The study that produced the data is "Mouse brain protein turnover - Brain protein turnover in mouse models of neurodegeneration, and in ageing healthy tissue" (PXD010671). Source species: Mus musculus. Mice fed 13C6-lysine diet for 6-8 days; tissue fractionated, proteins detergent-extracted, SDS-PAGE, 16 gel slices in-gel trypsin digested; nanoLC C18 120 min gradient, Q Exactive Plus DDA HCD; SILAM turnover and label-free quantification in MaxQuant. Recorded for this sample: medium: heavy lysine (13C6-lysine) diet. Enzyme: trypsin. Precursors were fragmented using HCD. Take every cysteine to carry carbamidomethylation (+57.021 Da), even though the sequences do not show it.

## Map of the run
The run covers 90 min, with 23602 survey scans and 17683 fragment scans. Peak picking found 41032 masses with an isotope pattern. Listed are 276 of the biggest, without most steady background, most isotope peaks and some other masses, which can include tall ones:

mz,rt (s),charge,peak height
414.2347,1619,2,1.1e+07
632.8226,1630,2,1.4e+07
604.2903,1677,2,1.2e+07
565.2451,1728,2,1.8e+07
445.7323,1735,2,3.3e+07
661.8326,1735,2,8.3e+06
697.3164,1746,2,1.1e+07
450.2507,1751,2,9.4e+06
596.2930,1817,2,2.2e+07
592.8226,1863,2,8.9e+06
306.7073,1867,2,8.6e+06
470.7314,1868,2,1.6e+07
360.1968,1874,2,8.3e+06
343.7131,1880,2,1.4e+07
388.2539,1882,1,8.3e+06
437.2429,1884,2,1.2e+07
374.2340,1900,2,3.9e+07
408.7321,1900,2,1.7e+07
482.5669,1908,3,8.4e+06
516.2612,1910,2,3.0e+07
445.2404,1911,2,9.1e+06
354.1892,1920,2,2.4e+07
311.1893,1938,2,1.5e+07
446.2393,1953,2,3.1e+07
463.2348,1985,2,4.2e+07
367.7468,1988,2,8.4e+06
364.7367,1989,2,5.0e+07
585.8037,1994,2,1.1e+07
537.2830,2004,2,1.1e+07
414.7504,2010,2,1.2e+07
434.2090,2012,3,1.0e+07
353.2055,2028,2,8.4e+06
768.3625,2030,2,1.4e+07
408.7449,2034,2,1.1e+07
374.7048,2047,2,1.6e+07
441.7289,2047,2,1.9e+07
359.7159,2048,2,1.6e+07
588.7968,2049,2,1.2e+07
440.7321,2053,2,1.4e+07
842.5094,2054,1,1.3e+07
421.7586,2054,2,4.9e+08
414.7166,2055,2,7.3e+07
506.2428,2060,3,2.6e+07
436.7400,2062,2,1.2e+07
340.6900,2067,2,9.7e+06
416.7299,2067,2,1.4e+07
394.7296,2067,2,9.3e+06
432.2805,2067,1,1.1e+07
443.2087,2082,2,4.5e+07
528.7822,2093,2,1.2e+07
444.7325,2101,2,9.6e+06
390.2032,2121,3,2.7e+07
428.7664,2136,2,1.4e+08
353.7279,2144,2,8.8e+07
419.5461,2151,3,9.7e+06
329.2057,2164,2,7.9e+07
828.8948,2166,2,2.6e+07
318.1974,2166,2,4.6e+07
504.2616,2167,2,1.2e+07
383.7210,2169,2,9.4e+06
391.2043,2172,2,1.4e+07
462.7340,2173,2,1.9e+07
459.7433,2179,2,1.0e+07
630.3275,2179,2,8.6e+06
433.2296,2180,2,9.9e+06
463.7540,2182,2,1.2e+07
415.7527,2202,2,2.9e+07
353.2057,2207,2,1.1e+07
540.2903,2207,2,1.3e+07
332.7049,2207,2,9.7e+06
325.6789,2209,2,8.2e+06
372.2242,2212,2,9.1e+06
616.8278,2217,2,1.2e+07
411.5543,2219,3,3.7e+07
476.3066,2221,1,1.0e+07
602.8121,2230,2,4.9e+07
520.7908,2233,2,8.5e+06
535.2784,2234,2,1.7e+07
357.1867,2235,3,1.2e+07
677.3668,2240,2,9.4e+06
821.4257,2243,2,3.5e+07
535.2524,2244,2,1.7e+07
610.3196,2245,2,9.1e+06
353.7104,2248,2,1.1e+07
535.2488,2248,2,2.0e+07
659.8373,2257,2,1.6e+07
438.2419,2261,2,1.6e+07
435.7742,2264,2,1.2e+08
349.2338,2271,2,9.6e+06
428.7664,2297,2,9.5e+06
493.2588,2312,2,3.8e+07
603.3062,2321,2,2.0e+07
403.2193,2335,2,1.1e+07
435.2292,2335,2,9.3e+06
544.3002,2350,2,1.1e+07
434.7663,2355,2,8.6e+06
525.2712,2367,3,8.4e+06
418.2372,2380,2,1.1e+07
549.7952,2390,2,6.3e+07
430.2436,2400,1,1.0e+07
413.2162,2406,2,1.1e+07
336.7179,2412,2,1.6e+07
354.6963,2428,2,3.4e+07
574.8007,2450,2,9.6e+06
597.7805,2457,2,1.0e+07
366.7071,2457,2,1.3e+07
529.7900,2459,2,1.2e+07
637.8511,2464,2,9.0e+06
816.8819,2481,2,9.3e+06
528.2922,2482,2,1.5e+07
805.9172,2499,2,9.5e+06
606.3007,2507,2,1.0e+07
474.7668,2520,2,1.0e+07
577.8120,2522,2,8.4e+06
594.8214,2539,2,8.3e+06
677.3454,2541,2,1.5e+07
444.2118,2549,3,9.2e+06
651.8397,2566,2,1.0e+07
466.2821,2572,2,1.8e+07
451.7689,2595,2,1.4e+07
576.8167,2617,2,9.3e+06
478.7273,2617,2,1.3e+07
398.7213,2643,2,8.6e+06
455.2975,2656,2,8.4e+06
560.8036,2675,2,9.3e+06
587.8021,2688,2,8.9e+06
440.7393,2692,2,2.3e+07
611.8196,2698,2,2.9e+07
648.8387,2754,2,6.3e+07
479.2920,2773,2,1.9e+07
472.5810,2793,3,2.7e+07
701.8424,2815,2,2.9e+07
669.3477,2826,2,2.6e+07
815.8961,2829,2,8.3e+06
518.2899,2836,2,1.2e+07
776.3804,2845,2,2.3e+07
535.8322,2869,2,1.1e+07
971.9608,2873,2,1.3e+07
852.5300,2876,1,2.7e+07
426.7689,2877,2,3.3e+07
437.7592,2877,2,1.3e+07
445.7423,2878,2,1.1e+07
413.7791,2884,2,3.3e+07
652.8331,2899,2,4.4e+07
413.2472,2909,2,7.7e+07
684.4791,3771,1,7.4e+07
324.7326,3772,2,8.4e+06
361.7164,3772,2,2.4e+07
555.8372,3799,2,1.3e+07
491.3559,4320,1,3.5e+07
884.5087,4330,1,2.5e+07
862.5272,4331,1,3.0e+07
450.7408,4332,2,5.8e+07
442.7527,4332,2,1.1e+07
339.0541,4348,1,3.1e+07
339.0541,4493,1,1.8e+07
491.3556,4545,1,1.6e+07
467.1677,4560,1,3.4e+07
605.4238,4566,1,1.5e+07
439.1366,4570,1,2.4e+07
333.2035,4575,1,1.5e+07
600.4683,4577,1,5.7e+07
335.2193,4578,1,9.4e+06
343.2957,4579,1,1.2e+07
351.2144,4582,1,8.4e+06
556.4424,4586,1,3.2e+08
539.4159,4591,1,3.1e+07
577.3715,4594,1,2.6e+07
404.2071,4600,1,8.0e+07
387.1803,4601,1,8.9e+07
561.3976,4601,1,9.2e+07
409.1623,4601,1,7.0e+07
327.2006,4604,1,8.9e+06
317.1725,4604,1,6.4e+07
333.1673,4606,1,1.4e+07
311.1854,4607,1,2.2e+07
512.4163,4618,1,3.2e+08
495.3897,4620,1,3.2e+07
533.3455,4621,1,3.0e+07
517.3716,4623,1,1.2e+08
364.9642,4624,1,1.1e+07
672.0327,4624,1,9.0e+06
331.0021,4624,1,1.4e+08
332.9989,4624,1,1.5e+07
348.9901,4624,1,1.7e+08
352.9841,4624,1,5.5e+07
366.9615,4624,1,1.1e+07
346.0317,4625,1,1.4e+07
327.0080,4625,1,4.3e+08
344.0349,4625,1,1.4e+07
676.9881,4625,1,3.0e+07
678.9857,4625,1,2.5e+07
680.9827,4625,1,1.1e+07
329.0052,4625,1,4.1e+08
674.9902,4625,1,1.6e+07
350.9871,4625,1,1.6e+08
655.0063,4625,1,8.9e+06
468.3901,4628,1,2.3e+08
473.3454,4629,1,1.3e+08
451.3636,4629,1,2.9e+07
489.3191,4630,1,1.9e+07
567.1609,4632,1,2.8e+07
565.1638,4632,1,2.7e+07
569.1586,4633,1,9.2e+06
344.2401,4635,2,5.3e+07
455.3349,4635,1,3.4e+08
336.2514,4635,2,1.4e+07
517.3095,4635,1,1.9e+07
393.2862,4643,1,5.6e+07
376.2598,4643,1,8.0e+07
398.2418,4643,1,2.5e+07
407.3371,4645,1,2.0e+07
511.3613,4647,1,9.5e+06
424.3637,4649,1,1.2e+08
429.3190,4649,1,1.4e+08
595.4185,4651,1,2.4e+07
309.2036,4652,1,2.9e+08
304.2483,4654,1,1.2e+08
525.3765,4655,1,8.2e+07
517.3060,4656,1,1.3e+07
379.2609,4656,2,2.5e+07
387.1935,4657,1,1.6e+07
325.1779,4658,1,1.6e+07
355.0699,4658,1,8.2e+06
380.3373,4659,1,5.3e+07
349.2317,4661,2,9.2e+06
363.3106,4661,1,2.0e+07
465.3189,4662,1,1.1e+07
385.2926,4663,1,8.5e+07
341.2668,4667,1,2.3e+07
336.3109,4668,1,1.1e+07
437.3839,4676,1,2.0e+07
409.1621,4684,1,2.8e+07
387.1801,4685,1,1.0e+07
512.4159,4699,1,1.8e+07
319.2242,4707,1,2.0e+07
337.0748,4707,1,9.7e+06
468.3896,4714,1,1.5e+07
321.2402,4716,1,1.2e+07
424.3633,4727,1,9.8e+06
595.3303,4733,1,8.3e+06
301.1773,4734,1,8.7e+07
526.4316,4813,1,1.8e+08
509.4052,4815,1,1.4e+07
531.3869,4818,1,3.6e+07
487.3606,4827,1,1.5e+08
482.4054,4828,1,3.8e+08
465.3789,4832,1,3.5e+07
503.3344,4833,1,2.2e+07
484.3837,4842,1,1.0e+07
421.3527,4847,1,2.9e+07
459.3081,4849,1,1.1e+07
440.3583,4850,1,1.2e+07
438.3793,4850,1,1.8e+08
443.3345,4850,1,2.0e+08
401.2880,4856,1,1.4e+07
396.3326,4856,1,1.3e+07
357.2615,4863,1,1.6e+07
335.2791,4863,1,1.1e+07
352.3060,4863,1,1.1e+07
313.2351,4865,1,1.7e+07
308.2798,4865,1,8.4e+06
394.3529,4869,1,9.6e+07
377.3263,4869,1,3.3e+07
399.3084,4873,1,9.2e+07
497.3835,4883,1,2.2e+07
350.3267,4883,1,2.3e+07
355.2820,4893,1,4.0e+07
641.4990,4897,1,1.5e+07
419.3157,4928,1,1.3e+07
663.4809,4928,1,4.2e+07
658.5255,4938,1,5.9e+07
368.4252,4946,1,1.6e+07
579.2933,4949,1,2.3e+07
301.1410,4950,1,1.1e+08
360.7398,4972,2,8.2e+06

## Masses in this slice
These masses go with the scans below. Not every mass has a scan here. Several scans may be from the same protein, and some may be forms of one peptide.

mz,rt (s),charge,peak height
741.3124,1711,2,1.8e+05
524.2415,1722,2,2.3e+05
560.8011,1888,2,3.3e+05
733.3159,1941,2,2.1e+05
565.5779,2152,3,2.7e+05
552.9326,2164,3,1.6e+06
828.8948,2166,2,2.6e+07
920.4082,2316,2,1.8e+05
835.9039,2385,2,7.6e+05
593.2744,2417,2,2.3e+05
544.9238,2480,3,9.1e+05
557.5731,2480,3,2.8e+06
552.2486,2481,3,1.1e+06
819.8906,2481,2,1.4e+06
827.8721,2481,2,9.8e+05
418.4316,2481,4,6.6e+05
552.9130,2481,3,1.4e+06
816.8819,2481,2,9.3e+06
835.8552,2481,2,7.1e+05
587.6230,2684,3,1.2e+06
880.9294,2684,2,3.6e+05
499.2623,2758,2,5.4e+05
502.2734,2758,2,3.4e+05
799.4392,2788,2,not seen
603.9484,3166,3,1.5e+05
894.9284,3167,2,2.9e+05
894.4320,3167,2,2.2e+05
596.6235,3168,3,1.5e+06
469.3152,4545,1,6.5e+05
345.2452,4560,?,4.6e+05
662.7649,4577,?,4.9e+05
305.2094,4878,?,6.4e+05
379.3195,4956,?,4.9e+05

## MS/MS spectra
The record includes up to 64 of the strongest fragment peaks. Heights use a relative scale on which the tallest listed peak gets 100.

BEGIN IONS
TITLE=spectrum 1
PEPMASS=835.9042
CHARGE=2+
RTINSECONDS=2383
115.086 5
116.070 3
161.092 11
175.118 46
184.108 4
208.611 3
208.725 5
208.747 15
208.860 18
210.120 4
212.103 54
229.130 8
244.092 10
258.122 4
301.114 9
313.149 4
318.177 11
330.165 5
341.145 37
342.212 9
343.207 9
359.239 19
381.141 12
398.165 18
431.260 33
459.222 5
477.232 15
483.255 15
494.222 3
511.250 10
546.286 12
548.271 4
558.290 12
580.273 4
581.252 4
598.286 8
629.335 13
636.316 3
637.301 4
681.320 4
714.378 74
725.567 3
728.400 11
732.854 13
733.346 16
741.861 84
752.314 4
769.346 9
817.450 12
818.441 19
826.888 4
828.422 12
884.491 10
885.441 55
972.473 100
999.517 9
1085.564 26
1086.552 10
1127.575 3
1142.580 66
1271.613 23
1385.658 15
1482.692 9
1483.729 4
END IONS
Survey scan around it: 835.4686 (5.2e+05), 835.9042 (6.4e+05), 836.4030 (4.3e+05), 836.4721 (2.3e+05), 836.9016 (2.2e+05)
First choice: TSPNEGLSGNPADLE(me)R
Confidence: 90%
Alternatives: none
From: Plasma membrane calcium-transporting ATPase 1 (Atp2b1, G5E829)
Labelled peaks: y1 175.118, y2 318.177, y3 431.260, y4 546.286, y6 714.378, y7 828.422, y8 885.441, y9 972.473, y10 1085.564, y11 1142.580, y12 1271.613, y12^2+ 636.316, y13 1385.658, y14^2+ 741.861, y14-18^2+ 732.854, y14-17^2+ 733.346, b7-18 681.320, a2 161.092, p-18^2+ 826.888, int(PN-28) 184.108, int(PN) 212.103, int(NE) 244.092, int(NEG) 301.114, int(PNE) 341.145, int(PNEG) 398.165, int(PNEGL) 511.250, int(PNEGLS) 598.286

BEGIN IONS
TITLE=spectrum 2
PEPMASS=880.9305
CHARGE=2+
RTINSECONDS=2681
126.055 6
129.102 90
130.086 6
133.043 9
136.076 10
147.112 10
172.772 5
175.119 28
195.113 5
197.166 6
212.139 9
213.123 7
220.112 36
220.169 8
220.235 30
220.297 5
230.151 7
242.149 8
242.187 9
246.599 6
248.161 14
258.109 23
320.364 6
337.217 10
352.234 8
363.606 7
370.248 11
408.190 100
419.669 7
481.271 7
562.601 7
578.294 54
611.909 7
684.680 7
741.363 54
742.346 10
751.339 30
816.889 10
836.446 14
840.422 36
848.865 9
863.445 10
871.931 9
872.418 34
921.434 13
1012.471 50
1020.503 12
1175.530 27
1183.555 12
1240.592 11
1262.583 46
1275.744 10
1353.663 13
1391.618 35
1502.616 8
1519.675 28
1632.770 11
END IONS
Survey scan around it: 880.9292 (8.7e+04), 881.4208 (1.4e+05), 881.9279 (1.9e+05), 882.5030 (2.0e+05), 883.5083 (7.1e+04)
First choice: KIQESYGDVYGICTK
Confidence: 99%
Alternatives: none
From: Plasma membrane calcium-transporting ATPase 1 (Atp2b1, G5E829)
Labelled peaks: y1 147.112, y2 248.161, y3 408.190, y5 578.294, y6 741.363, y7 840.422, y9 1012.471, y10 1175.530, y11 1262.583, y12 1391.618, y13 1519.675, y14 1632.770, y14^2+ 816.889, b2 242.187, b3 370.248, b8 921.434, b9 1020.503, b10 1183.555, b11 1240.592, b12 1353.663, y1-18 129.102, y1-17 130.086, y2-18 230.151, y13-18^2+ 751.339, b3-18 352.234, b4-18 481.271, p-18^2+ 871.931, p-17^2+ 872.418, int(IQ) 242.149, int(QE) 258.109, imm(C(cam)) 133.043, imm(Y) 136.076

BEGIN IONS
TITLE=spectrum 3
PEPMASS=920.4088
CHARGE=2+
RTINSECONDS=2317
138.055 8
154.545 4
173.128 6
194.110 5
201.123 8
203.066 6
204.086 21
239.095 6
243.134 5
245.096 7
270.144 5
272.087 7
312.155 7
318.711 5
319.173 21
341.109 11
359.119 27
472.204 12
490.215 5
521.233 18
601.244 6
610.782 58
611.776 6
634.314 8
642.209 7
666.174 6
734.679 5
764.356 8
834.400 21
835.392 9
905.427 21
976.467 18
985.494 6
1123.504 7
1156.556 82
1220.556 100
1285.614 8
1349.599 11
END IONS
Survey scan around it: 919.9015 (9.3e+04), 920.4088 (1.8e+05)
First choice: DSSSLEPM(ox)AAAELSDSGR as its M+1 isotope
Confidence: 99%
Alternatives: none
From: (E3-independent) E2 ubiquitin-conjugating enzyme UBE2O (Ube2o, Q6ZPJ3)
Labelled peaks: y3 319.173, y5 521.233, y6 634.314, y8 834.400, y9 905.427, y10 976.467, y11 1123.504, y12 1220.556, y12^2+ 610.782, y13 1349.599, b2 203.066, b5 490.215, y12-64 1156.556, b3-18 272.087, b4-18 359.119, b5-18 472.204, b6-18 601.244, int(SL-28) 173.128, int(SL) 201.123, int(LE) 243.134, int(PM(ox)) 245.096

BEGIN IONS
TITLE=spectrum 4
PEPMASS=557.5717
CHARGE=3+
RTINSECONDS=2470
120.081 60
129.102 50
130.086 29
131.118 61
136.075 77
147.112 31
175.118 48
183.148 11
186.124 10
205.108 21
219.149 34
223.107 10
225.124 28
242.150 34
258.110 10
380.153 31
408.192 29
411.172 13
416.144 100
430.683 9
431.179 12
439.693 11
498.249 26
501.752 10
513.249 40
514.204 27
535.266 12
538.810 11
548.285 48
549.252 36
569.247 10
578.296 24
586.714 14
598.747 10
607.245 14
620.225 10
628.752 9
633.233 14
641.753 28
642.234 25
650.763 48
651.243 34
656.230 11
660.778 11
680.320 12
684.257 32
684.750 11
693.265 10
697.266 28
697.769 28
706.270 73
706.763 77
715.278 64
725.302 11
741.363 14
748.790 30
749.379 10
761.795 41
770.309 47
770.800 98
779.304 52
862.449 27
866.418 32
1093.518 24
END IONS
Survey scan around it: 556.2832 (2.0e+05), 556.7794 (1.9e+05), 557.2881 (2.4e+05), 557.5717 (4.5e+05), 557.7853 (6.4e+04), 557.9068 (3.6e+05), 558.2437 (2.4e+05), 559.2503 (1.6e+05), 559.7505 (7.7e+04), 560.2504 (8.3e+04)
Compared with scan 2, the neutral mass is about 90.15 Da lighter. Recurring here: scan 2's y1, y3, y5 and y6.
First choice: IQESYGDVYGICTK + a calcium ion in place of two protons (+37.947 Da) (site open)
Confidence: 90%
Alternatives: none
From: Plasma membrane calcium-transporting ATPase 1 (Atp2b1, G5E829)
Labelled peaks: y1 147.112, y3 408.192, y5 578.296, y6 741.363, y10^2+ 607.245, y11^2+ 650.763, y12^2+ 715.278, y13^2+ 779.304, b2 242.150, y1-18 129.102, y1-17 130.086, y11-18^2+ 641.753, y12-18^2+ 706.270, y12-17^2+ 706.763, y13-18^2+ 770.309, y13-17^2+ 770.800, b2-17 225.124, int(QE) 258.110, imm(Y) 136.075

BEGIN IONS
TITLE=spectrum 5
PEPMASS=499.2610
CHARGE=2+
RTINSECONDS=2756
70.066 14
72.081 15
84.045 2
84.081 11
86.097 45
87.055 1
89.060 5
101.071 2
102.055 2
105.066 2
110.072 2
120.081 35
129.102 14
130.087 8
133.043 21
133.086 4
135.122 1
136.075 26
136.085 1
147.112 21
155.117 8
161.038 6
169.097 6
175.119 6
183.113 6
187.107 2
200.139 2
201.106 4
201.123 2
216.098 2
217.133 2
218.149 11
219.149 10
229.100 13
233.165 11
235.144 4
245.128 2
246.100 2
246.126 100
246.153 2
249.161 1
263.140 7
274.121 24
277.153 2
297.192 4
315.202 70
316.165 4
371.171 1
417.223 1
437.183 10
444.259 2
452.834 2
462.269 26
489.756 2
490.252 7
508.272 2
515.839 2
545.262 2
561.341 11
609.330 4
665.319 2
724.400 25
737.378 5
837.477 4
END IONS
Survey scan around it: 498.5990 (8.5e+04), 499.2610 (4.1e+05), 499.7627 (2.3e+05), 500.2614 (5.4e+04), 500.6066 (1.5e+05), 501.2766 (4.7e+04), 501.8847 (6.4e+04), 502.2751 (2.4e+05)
First choice: CLYVFPAK
Confidence: 99%
Alternatives: none
From: (E3-independent) E2 ubiquitin-conjugating enzyme UBE2O (Ube2o, Q6ZPJ3)
Labelled peaks: y1 147.112, y2 218.149, y3 315.202, y4 462.269, y5 561.341, y6 724.400, y7 837.477, b2 274.121, b3 437.183, y1-18 129.102, y1-17 130.087, y2-18 200.139, y2-17 201.123, y3-18 297.192, y4-18 444.259, a1 133.043, a2 246.126, p-18^2+ 490.252, int(PA) 169.097, int(FP-28) 217.133, int(YV-28) 235.144, int(FP) 245.128, int(LY-28) 249.161, int(YV) 263.140, int(LY) 277.153, int(FPA) 316.165, imm(P) 70.066, imm(V) 72.081, imm(K-17) 84.081, imm(L/I) 86.097, imm(F) 120.081, imm(Y) 136.075

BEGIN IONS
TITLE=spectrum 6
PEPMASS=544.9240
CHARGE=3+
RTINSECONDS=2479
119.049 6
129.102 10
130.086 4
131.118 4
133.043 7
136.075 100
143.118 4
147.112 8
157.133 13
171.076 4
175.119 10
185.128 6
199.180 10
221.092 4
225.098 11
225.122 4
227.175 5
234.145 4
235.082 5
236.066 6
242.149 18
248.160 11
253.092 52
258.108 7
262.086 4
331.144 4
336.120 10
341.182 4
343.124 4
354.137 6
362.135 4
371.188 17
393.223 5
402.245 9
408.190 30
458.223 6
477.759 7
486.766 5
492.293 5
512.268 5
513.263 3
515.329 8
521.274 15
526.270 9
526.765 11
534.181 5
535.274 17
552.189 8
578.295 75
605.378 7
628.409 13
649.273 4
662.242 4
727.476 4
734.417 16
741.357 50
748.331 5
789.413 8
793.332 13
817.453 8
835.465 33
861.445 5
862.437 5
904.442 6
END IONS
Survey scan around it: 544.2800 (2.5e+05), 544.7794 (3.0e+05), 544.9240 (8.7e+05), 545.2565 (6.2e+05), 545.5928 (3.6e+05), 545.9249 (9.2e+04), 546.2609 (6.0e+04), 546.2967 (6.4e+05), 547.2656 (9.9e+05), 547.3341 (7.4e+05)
Relative to scan 4, the neutral mass is about 37.94 Da lighter. The peaks in common include that scan's b2, y1, y3, y5 and y6.
First choice: IQESYGDVYGICTK
Confidence: 99%
Alternatives: none
From: Plasma membrane calcium-transporting ATPase 1 (Atp2b1, G5E829)
Labelled peaks: y1 147.112, y2 248.160, y3 408.190, y4 521.274, y5 578.295, y6 741.357, b2 242.149, b3 371.188, b4 458.223, b7 793.332, y1-18 129.102, y1-17 130.086, b2-17 225.122, int(YG) 221.092, int(QE) 258.108, int(CT) 262.086, int(GIC) 331.144, int(YGD) 336.120, imm(C(cam)) 133.043, imm(Y) 136.075
Probable co-eluting peptide: DHTEIVFAR (2+), giving y1 175.119, b2 253.092, b3 354.137, y3 393.223, y4 492.293, y5 605.378, y6 734.417, y7 835.465

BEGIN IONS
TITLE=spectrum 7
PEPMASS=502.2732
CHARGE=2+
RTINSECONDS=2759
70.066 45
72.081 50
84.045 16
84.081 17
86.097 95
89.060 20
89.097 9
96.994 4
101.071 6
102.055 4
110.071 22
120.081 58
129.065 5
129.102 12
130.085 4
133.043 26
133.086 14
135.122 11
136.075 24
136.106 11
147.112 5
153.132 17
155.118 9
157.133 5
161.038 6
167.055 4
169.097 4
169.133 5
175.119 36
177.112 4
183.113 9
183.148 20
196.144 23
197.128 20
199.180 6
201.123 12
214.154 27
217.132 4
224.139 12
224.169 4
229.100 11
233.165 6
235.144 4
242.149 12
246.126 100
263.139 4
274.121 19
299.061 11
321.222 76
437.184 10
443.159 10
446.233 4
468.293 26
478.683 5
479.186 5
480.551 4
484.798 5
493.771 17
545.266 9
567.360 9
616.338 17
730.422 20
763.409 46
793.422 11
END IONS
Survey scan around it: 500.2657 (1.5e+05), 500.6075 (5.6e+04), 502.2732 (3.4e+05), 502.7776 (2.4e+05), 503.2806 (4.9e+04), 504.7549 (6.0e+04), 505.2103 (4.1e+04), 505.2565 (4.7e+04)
Relative to scan 5, the neutral mass is about 6.02 Da heavier. Shared peaks include that scan's b2 and b3. Moved by the same mass: that scan's y1 to 153.132, y2 to 224.169, y3 to 321.222, y4 to 468.293, y5 to 567.360.
First choice: CLYVFPAK(+6)
Confidence: 99%
Alternatives: none
From: (E3-independent) E2 ubiquitin-conjugating enzyme UBE2O (Ube2o, Q6ZPJ3)
Labelled peaks: y1 153.132, y2 224.169, y3 321.222, y4 468.293, y5 567.360, y6 730.422, b2 274.121, b3 437.184, y1-18 135.122, y1-17 136.106, a1 133.043, a2 246.126, int(PA) 169.097, int(YV-28) 235.144, int(YV) 263.139, imm(P) 70.066, imm(V) 72.081, imm(L/I) 86.097, imm(F) 120.081, imm(Y) 136.075

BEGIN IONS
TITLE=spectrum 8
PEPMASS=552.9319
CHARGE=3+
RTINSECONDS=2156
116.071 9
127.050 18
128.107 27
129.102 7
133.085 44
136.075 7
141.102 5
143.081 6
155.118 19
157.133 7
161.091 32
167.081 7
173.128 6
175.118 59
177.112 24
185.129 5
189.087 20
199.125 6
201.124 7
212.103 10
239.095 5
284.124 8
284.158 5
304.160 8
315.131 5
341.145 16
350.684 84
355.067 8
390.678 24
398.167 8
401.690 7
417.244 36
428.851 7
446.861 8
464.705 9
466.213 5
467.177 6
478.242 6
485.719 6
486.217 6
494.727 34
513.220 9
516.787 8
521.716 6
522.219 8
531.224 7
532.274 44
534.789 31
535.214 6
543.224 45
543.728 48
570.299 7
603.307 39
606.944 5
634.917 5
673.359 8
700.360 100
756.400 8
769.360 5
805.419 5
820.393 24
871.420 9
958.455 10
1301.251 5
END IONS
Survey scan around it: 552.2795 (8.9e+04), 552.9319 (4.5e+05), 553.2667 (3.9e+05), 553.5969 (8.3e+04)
Relative to scan 1, this peptide measures about 14.02 Da lighter. Shared peaks include scan 1's y1. Shifted by that mass: scan 1's y2 to 304.160, y3 to 417.244, y4 to 532.274, y6 to 700.360, y8 to 871.420.
First choice: TSPNEGLSGNPADLER
Confidence: 99%
Alternatives: none
From: Plasma membrane calcium-transporting ATPase 1 (Atp2b1, G5E829)
Labelled peaks: y1 175.118, y2 304.160, y3 417.244, y4 532.274, y5 603.307, y6 700.360, y6^2+ 350.684, y8 871.420, y9 958.455, b2 189.087, y15-18^2+ 769.360, a2 161.091, int(LS-28) 173.128, int(LS) 201.124, int(PN) 212.103, int(PAD) 284.124, int(PNE) 341.145, int(PNEG) 398.167

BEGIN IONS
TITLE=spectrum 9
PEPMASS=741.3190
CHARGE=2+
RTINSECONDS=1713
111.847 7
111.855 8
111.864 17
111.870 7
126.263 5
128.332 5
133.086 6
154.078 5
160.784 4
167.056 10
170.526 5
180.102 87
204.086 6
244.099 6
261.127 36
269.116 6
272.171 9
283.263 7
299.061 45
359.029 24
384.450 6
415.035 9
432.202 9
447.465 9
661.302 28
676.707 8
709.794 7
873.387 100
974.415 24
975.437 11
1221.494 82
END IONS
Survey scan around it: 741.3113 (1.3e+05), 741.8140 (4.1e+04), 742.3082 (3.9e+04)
First choice: IM(ox)SCTPDTQCPR
Confidence: 90%
Alternatives: none
From: (E3-independent) E2 ubiquitin-conjugating enzyme UBE2O (Ube2o, Q6ZPJ3)
Labelled peaks: y2 272.171, y3 432.202, y5 661.302, y7 873.387, y10 1221.494, b2 261.127

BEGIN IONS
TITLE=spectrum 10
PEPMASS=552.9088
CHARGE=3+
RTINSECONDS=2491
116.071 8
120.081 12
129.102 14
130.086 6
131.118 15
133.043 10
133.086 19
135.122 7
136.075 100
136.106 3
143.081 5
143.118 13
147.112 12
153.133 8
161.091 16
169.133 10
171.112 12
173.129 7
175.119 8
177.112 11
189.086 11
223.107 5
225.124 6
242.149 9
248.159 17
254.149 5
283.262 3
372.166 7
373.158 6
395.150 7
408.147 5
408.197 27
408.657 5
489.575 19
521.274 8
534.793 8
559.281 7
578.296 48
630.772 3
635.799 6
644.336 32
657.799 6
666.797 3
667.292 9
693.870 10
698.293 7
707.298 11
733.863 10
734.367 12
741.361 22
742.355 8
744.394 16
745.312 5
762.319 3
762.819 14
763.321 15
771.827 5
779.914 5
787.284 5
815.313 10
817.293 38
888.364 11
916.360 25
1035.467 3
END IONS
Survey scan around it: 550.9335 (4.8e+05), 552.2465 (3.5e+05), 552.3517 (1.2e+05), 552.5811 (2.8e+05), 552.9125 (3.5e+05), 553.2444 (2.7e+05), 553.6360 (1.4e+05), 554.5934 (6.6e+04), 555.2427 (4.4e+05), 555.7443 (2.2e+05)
Relative to scan 6, the neutral mass is about 23.95 Da heavier. The peaks in common include that scan's b2, y1, y2, y4, y5 and y6. Moved by the same mass: scan 6's b3 to 395.150, b7 to 817.293.
First choice: IQESYGDVYGICTK with an aluminium ion in place of three protons (+23.958 Da); the site is not settled
Confidence: 90%
Alternatives: none
From: Plasma membrane calcium-transporting ATPase 1 (Atp2b1, G5E829)
Labelled peaks: y1 147.112, y2 248.159, y4 521.274, y5 578.296, y6 741.361, b2 242.149, b3 395.150, b7 817.293, b8 916.360, y1-18 129.102, y1-17 130.086, y2-17^2+ 116.071, b2-17 225.124, a8 888.364, int(GI-28) 143.118, int(GI) 171.112, imm(C(cam)) 133.043, imm(Y) 136.075

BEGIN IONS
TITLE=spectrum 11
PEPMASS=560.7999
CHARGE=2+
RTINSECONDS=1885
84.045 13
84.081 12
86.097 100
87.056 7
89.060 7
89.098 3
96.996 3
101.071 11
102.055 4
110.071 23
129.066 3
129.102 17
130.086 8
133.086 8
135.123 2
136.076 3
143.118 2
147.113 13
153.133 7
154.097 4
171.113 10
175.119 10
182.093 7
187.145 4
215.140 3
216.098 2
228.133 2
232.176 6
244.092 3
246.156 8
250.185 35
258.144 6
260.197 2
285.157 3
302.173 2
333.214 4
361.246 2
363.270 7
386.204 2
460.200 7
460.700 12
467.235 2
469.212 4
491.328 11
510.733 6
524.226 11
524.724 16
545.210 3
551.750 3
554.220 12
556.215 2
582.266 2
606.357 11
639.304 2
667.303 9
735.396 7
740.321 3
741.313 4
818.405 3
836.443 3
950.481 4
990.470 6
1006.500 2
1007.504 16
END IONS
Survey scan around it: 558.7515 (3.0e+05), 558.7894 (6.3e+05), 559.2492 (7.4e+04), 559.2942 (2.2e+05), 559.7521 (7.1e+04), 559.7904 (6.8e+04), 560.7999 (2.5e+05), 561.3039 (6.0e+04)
First choice: IGNTEDGALPK(+6)
Confidence: 99%
Alternatives: none
From: (E3-independent) E2 ubiquitin-conjugating enzyme UBE2O (Ube2o, Q6ZPJ3)
Labelled peaks: y1 153.133, y2 250.185, y3 363.270, y5 491.328, y6 606.357, y7 735.396, y8 836.443, y9 950.481, y10 1007.504, b2 171.113, b3 285.157, b4 386.204, y1-18 135.123, y2-18 232.176, y9-17^2+ 467.235, y10-17 990.470, b8-18 740.321, b8-17 741.313, a2 143.118, int(GA-28) 101.071, int(GA) 129.066, int(NT) 216.098, int(DGA) 244.092, imm(E-18) 84.045, imm(L/I) 86.097, imm(N) 87.056, imm(E) 102.055

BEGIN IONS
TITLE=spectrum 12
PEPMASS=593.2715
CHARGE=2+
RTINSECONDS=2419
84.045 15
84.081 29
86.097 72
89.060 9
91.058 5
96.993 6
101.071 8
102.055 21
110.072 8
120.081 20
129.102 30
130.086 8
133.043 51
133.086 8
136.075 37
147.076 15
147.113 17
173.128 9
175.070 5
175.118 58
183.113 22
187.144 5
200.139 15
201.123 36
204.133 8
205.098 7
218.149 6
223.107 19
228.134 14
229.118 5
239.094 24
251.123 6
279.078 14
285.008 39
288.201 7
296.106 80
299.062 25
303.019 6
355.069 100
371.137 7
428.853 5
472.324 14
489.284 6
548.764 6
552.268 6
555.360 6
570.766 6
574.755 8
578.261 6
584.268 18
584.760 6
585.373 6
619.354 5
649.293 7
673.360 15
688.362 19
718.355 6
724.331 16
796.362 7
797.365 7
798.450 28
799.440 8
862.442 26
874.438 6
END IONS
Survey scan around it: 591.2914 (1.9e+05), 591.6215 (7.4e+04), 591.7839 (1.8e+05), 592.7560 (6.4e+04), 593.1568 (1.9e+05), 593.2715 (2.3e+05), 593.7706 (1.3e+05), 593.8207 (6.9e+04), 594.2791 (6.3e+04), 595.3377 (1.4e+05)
First choice: CYNEM(ox)ALIR
Confidence: 99%
Alternatives: none
From: (E3-independent) E2 ubiquitin-conjugating enzyme UBE2O (Ube2o, Q6ZPJ3)
Labelled peaks: y1 175.118, y2 288.201, y4 472.324, y5 619.354, y7 862.442, y5-64 555.360, a1 133.043, a2 296.106, p-18^2+ 584.268, p-17^2+ 584.760, imm(E-18) 84.045, imm(L/I) 86.097, imm(E) 102.055, imm(Y) 136.075

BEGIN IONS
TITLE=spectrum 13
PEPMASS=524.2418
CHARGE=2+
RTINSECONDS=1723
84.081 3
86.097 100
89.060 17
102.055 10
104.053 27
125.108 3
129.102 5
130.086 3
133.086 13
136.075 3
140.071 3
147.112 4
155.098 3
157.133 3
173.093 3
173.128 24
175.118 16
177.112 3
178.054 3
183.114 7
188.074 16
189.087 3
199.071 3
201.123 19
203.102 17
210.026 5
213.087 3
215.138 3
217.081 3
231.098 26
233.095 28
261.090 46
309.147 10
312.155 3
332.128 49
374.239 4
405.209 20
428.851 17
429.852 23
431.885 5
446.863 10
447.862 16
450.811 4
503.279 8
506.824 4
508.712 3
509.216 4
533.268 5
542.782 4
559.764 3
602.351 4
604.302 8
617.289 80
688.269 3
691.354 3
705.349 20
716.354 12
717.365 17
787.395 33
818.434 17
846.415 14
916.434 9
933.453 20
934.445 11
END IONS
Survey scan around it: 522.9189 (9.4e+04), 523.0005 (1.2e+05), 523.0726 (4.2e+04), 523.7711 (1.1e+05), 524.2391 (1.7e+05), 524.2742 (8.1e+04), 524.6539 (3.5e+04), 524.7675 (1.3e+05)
First choice: MEAVPDTER
Confidence: 99%
Alternatives: none
From: (E3-independent) E2 ubiquitin-conjugating enzyme UBE2O (Ube2o, Q6ZPJ3)
Labelled peaks: y1 175.118, y3 405.209, y5 617.289, y5^2+ 309.147, y6 716.354, y7 787.395, y8 916.434, b2 261.090, b3 332.128, a2 233.095, int(VPD) 312.155, imm(E) 102.055, imm(M) 104.053
Probable co-eluting peptide: LSEDVEQVK (2+), giving y1 147.112, b2 201.123, y3 374.239, y4 503.279, y5 602.351, y7 846.415, y8 933.453

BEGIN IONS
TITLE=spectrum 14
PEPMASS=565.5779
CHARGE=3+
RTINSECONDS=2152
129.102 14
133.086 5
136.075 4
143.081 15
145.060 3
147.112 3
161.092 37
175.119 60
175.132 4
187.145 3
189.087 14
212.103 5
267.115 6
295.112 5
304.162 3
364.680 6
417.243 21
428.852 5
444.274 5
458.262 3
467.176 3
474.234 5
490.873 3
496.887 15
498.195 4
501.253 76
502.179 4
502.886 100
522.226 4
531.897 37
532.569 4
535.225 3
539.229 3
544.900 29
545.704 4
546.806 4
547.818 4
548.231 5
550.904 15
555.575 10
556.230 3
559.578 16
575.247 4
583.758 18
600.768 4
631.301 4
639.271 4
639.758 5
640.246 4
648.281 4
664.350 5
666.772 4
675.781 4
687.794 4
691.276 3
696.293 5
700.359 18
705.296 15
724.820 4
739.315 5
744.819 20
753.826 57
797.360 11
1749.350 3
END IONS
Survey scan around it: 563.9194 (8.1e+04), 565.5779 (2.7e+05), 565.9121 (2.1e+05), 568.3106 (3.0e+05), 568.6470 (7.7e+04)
Against scan 8, this peptide measures about 37.94 Da heavier. Shared peaks include scan 8's b2, y1, y2, y3 and y6.
First choice: TSPNEGLSGNPADLER with a calcium ion in place of two protons (+37.947 Da); the site is not settled
Confidence: 90%
Alternatives: none
From: Plasma membrane calcium-transporting ATPase 1 (Atp2b1, G5E829)
Labelled peaks: y1 175.119, y2 304.162, y3 417.243, y6 700.359, y12^2+ 648.281, y13^2+ 705.296, y14^2+ 753.826, y14^3+ 502.886, y15^3+ 531.897, b2 189.087, y12-18^2+ 639.271, y12-17^2+ 639.758, y13-18^2+ 696.293, y14-18^2+ 744.819, a2 161.092, p-18^3+ 559.578

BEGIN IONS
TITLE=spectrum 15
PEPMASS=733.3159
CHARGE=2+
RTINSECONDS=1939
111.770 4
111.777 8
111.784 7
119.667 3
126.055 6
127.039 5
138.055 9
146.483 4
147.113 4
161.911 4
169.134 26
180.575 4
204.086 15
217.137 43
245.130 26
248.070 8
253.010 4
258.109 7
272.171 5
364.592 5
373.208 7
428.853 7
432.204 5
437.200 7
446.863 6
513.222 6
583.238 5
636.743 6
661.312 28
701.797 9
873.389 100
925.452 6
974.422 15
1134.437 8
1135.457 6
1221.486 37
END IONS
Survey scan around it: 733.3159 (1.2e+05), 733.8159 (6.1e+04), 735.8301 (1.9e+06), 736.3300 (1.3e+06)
Compared with scan 9, the neutral mass is about 16.01 Da lighter. The peaks in common include that scan's y2, y3, y5, y7 and y10.
First choice: IMSCTPDTQCPR
Confidence: 99%
Alternatives: none
From: (E3-independent) E2 ubiquitin-conjugating enzyme UBE2O (Ube2o, Q6ZPJ3)
Labelled peaks: y2 272.171, y3 432.204, y5 661.312, y7 873.389, y7^2+ 437.200, y8 974.422, y10 1221.486, b2 245.130, a2 217.137, int(SC) 248.070

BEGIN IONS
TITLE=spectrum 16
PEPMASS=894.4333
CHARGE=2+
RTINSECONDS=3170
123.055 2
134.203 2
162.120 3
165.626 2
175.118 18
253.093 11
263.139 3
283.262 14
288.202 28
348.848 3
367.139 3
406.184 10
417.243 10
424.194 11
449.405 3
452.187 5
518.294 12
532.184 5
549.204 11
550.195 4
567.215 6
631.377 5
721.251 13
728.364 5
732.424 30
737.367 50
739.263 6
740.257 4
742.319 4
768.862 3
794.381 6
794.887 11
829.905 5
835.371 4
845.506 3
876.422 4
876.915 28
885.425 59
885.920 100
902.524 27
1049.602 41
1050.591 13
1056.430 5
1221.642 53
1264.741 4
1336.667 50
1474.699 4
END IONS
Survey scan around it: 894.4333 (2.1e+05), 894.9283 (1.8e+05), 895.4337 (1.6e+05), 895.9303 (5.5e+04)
First choice: EANHDGDFGITLTELR
Confidence: 99%
Alternatives: none
From: Plasma membrane calcium-transporting ATPase 1 (Atp2b1, G5E829)
Labelled peaks: y1 175.118, y2 288.202, y3 417.243, y4 518.294, y5 631.377, y6 732.424, y7 845.506, y8 902.524, y9 1049.602, y11 1221.642, y12 1336.667, y13^2+ 737.367, y14^2+ 794.381, y15^2+ 829.905, b4 452.187, b5 567.215, b7 739.263, b10 1056.430, y13-18^2+ 728.364, b5-18 549.204, b5-17 550.195, b7-18 721.251, b14-17^2+ 742.319, a4 424.194, p-18^2+ 885.425, p-17^2+ 885.920, int(HD) 253.093, y14^2+ isotope 794.887

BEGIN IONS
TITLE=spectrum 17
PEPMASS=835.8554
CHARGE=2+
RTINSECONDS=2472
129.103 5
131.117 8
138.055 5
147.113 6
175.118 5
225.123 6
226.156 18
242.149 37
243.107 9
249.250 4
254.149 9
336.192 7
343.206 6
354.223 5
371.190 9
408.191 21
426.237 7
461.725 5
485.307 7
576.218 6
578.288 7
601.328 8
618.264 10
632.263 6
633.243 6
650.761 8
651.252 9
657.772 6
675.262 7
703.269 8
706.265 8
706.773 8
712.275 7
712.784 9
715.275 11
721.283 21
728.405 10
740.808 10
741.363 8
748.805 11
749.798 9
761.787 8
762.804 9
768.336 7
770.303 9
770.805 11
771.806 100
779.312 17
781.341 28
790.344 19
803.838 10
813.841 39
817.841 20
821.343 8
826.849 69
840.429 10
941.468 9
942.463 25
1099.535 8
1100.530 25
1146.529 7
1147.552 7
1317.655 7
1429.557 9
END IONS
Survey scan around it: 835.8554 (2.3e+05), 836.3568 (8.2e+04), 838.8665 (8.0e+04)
The same neutral mass as scan 4, in a different charge state and at about the same time. The peaks in common include scan 4's b2, y1, y3, y5, y6, y11^2+, y12^2+ and y13^2+.
First choice: IQESYGDVYGICTK, carrying a calcium ion in place of two protons (+37.947 Da) at an undetermined site
Confidence: 90%
Alternatives: none
From: Plasma membrane calcium-transporting ATPase 1 (Atp2b1, G5E829)
Labelled peaks: y1 147.113, y3 408.191, y5 578.288, y6 741.363, y7 840.429, y11^2+ 650.761, y12 1429.557, y12^2+ 715.275, y13^2+ 779.312, b2 242.149, b3 371.190, y1-18 129.103, y12-18^2+ 706.265, y12-17^2+ 706.773, y13-18^2+ 770.303, y13-17^2+ 770.805, b2-17 225.123, p-18^2+ 826.849

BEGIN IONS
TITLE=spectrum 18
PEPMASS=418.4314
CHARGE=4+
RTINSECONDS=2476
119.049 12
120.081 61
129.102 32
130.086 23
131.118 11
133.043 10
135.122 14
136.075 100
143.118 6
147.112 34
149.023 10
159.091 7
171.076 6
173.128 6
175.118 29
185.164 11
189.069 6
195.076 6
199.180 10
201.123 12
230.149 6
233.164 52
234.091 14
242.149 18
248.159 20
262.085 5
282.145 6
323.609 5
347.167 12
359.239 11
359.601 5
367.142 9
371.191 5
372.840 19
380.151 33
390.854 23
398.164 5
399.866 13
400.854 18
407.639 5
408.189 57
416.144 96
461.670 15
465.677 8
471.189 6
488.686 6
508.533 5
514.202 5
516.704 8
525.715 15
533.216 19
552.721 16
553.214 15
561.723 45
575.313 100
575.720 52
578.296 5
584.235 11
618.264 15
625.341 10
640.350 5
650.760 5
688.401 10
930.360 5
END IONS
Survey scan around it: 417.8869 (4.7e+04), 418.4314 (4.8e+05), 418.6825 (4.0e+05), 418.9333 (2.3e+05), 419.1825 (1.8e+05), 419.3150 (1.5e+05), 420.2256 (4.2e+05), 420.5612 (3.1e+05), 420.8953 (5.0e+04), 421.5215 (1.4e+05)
Same neutral mass as scan 17, at another charge and at about the same time. The peaks in common include that scan's b2, b3, y1, y3, y5 and y11^2+.
First choice: IQESYGDVYGICTK with a calcium ion in place of two protons (+37.947 Da); the site is not settled
Confidence: 90%
Alternatives: none
From: Plasma membrane calcium-transporting ATPase 1 (Atp2b1, G5E829)
Labelled peaks: y1 147.112, y2 248.159, y3 408.189, y5 578.296, y9^2+ 525.715, y11^2+ 650.760, b2 242.149, b3 371.191, y1-18 129.102, y1-17 130.086, y2-18 230.149, y8-17^2+ 488.686, y9-18^2+ 516.704, imm(C(cam)) 133.043, imm(Y) 136.075

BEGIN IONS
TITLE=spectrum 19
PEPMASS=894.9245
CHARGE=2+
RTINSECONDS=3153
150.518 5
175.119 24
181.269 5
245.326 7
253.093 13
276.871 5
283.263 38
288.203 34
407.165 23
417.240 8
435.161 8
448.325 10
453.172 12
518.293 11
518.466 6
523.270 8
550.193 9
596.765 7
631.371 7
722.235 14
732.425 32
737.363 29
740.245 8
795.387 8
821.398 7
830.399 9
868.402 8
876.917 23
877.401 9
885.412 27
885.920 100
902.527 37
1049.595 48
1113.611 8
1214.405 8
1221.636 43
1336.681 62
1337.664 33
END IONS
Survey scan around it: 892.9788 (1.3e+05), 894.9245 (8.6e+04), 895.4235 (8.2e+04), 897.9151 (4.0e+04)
Compared with scan 16, the neutral mass is about 0.98 Da heavier. Recurring here: scan 16's y4, y5, y6, y8, y9, y11, y12 and y13^2+. Moved by the same mass, divided by the ion's charge: scan 16's b4 to 453.172, b7 to 740.245, y15^2+ to 830.399.
First choice: EAN(deam)HDGDFGITLTELR
Confidence: 95%
Alternatives: none
From: Plasma membrane calcium-transporting ATPase 1 (Atp2b1, G5E829)
Labelled peaks: y1 175.119, y2 288.203, y3 417.240, y4 518.293, y5 631.371, y6 732.425, y8 902.527, y9 1049.595, y11 1221.636, y12 1336.681, y13^2+ 737.363, y15^2+ 830.399, b4 453.172, b7 740.245, y15-18^2+ 821.398, b4-18 435.161, b5-18 550.193, b7-18 722.235, p-18^2+ 885.920, int(N(deam)H) 253.093

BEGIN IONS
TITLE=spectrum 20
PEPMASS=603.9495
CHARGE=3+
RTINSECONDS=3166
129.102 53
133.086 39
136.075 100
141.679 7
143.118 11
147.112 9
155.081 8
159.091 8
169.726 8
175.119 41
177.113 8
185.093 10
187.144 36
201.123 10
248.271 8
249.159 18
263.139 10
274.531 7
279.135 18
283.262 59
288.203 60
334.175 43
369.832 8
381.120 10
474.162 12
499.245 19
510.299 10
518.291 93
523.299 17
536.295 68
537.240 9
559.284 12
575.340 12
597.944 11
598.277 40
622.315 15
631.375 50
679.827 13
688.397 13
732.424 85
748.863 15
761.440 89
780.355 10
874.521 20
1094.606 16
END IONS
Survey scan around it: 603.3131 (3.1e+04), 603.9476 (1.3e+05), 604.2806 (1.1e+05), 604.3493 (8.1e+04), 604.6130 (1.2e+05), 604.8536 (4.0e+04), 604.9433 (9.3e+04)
Compared with scan 16, the neutral mass is about 21.97 Da heavier. Recurring here: that scan's y1, y2, y4, y5 and y6.
First choice: EANHDGDFGITLTELR plus a sodium ion in place of a proton (+21.982 Da), site not determined
Confidence: 90%
Alternatives: none
From: Plasma membrane calcium-transporting ATPase 1 (Atp2b1, G5E829)
Labelled peaks: y1 175.119, y2 288.203, y4 518.291, y5 631.375, y6 732.424, y11^2+ 622.315, y12^2+ 679.827, y13^3+ 499.245, b9-18^2+ 474.162, p-18^3+ 597.944, p-17^3+ 598.277

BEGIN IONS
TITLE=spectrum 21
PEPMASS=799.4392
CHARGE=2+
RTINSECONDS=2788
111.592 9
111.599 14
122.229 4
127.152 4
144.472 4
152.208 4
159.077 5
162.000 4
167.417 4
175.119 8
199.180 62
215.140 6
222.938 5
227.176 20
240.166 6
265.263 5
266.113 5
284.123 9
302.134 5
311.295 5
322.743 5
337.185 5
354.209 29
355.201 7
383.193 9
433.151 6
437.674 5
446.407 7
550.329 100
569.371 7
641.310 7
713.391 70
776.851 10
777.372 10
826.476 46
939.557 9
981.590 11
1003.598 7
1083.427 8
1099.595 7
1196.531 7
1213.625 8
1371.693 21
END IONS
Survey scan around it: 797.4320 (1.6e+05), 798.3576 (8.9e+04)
First choice: LIGTNCIIYPVNSK(+6)
Confidence: 99%
Alternatives: none
From: (E3-independent) E2 ubiquitin-conjugating enzyme UBE2O (Ube2o, Q6ZPJ3)
Labelled peaks: y2 240.166, y3 354.209, y5 550.329, y6 713.391, y7 826.476, y8 939.557, y9 1099.595, y10 1213.625, y12 1371.693, b2 227.176, y3-17 337.185, b6-18 641.310, a2 199.180, int(GT) 159.077, int(GTNC) 433.151

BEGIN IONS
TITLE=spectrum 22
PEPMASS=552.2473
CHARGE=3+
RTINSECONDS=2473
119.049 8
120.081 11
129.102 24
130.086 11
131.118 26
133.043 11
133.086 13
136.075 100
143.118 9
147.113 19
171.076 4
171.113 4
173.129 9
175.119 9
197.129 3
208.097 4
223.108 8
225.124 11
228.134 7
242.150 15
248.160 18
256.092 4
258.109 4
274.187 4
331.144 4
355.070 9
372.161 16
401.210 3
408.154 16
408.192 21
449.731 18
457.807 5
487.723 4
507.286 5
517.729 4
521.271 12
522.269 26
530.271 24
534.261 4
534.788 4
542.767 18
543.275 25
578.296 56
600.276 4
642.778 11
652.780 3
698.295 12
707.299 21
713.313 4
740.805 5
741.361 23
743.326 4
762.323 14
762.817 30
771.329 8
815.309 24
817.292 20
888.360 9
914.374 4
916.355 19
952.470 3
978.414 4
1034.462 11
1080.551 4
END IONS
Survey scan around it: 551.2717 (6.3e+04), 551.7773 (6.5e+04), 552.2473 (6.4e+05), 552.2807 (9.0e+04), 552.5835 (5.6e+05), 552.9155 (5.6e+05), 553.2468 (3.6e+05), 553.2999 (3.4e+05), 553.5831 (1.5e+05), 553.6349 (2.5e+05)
Against scan 6, this peptide measures about 21.97 Da heavier. Shared peaks include scan 6's b2, y1, y2, y3, y4, y5 and y6. Shifted by that mass: scan 6's b7 to 815.309.
First choice: IQESYGDVYGICTK plus a sodium ion in place of a proton (+21.982 Da), site not determined
Confidence: 90%
Alternatives: none
From: Plasma membrane calcium-transporting ATPase 1 (Atp2b1, G5E829)
Labelled peaks: y1 147.113, y2 248.160, y3 408.192, y4 521.271, y5 578.296, y6 741.361, y9 1034.462, y9^2+ 517.729, y11^2+ 642.778, y12^2+ 707.299, y13^2+ 771.329, b2 242.150, b7 815.309, b8 914.374, y1-18 129.102, y1-17 130.086, y12-18^2+ 698.295, y13-18^2+ 762.323, y13-17^2+ 762.817, b2-17 225.124, int(GI-28) 143.118, int(GI) 171.113, int(QE) 258.109, int(GIC) 331.144, imm(C(cam)) 133.043, imm(Y) 136.075

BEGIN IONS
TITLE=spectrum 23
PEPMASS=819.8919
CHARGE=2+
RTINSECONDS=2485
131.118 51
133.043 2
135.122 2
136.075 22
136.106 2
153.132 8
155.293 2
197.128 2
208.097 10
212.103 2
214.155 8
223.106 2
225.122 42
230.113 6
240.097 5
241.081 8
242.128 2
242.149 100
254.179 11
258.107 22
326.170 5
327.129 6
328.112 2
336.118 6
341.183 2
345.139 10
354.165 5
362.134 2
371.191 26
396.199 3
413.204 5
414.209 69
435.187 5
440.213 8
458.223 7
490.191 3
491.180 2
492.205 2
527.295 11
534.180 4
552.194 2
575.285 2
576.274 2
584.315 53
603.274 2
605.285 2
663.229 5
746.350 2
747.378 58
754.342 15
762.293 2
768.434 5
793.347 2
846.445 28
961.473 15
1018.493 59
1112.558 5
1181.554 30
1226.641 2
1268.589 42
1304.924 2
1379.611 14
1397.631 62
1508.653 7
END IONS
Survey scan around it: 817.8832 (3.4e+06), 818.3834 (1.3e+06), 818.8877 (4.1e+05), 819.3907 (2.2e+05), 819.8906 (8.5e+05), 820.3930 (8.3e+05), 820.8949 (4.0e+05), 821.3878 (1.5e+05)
Against scan 6, the neutral mass is about 6.02 Da heavier. Shared peaks include scan 6's b2, b3 and b4. Moved by the same mass: that scan's y1 to 153.132, y2 to 254.179, y3 to 414.209, y4 to 527.295, y5 to 584.315.
First choice: IQESYGDVYGICTK(+6)
Confidence: 99%
Alternatives: none
From: Plasma membrane calcium-transporting ATPase 1 (Atp2b1, G5E829)
Labelled peaks: y1 153.132, y2 254.179, y3 414.209, y4 527.295, y5 584.315, y6 747.378, y7 846.445, y8 961.473, y9 1018.493, y10 1181.554, y11 1268.589, y12 1397.631, b2 242.149, b3 371.191, b4 458.223, y1-18 135.122, y1-17 136.106, y3-18 396.199, y12-18 1379.611, y13-17 1508.653, y13-18^2+ 754.342, b2-17 225.122, b3-17 354.165, b4-18 440.213, b5-18 603.274, a2 214.155, int(QE-28) 230.113, int(QE-18) 240.097, int(QE) 258.107, int(QES-18) 327.129, int(YGD) 336.118, int(QES) 345.139, int(YGDV) 435.187, imm(C(cam)) 133.043, imm(Y) 136.075

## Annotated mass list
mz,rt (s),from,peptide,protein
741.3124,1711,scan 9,IM(ox)SCTPDTQCPR,Ube2o
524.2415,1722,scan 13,MEAVPDTER,Ube2o
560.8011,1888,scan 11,IGNTEDGALPK(+6),Ube2o
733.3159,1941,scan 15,IMSCTPDTQCPR,Ube2o
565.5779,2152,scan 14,"TSPNEGLSGNPADLER and a calcium ion in place of two protons (+37.947 Da), position not fixed by the fragments",Atp2b1
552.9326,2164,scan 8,TSPNEGLSGNPADLER,Atp2b1
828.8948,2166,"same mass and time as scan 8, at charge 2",TSPNEGLSGNPADLER,Atp2b1
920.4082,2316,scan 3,DSSSLEPM(ox)AAAELSDSGR as its M+1 isotope,Ube2o
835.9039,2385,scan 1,TSPNEGLSGNPADLE(me)R,Atp2b1
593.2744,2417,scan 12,CYNEM(ox)ALIR,Ube2o
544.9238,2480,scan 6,IQESYGDVYGICTK,Atp2b1
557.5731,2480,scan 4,"IQESYGDVYGICTK and a calcium ion in place of two protons (+37.947 Da), position not fixed by the fragments",Atp2b1
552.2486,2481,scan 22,IQESYGDVYGICTK with a sodium ion in place of a proton (+21.982 Da); the site is not settled,Atp2b1
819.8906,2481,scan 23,IQESYGDVYGICTK(+6),Atp2b1
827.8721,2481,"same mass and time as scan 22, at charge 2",IQESYGDVYGICTK with a sodium ion in place of a proton (+21.982 Da) (unlocalised),Atp2b1
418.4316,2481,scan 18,"IQESYGDVYGICTK plus a calcium ion in place of two protons (+37.947 Da), site not determined",Atp2b1
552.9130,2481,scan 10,"IQESYGDVYGICTK, carrying an aluminium ion in place of three protons (+23.958 Da) at an undetermined site",Atp2b1
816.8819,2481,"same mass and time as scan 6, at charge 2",IQESYGDVYGICTK,Atp2b1
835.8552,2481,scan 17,IQESYGDVYGICTK with a calcium ion in place of two protons (+37.947 Da); the site is not settled,Atp2b1
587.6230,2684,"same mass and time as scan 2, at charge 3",KIQESYGDVYGICTK,Atp2b1
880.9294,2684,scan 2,KIQESYGDVYGICTK,Atp2b1
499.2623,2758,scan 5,CLYVFPAK,Ube2o
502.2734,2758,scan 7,CLYVFPAK(+6),Ube2o
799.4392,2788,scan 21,LIGTNCIIYPVNSK(+6),Ube2o
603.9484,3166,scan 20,EANHDGDFGITLTELR with a sodium ion in place of a proton (+21.982 Da); the site is not settled,Atp2b1
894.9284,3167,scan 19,EAN(deam)HDGDFGITLTELR,Atp2b1
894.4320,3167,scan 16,EANHDGDFGITLTELR,Atp2b1
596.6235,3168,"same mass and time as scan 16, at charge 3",EANHDGDFGITLTELR,Atp2b1
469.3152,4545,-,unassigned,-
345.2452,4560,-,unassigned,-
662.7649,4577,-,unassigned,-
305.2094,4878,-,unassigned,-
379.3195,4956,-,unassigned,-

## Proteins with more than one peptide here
- Scans 1, 2, 4, 6, 8, 10, 14, 16, 17, 18, 19, 20, 22 and 23: 4 peptides of Plasma membrane calcium-transporting ATPase 1 (Atp2b1, G5E829). These scans cover residues 20-35, 48-62 and 65-80 of its 1220 residues.
- Scans 3, 5, 7, 9, 11, 12, 13, 15 and 21: 7 peptides of (E3-independent) E2 ubiquitin-conjugating enzyme UBE2O (Ube2o, Q6ZPJ3). These scans cover residues 172-185, 348-355, 392-403, 657-667, 876-884, 1096-1104 and 1162-1179 of its 1288 residues.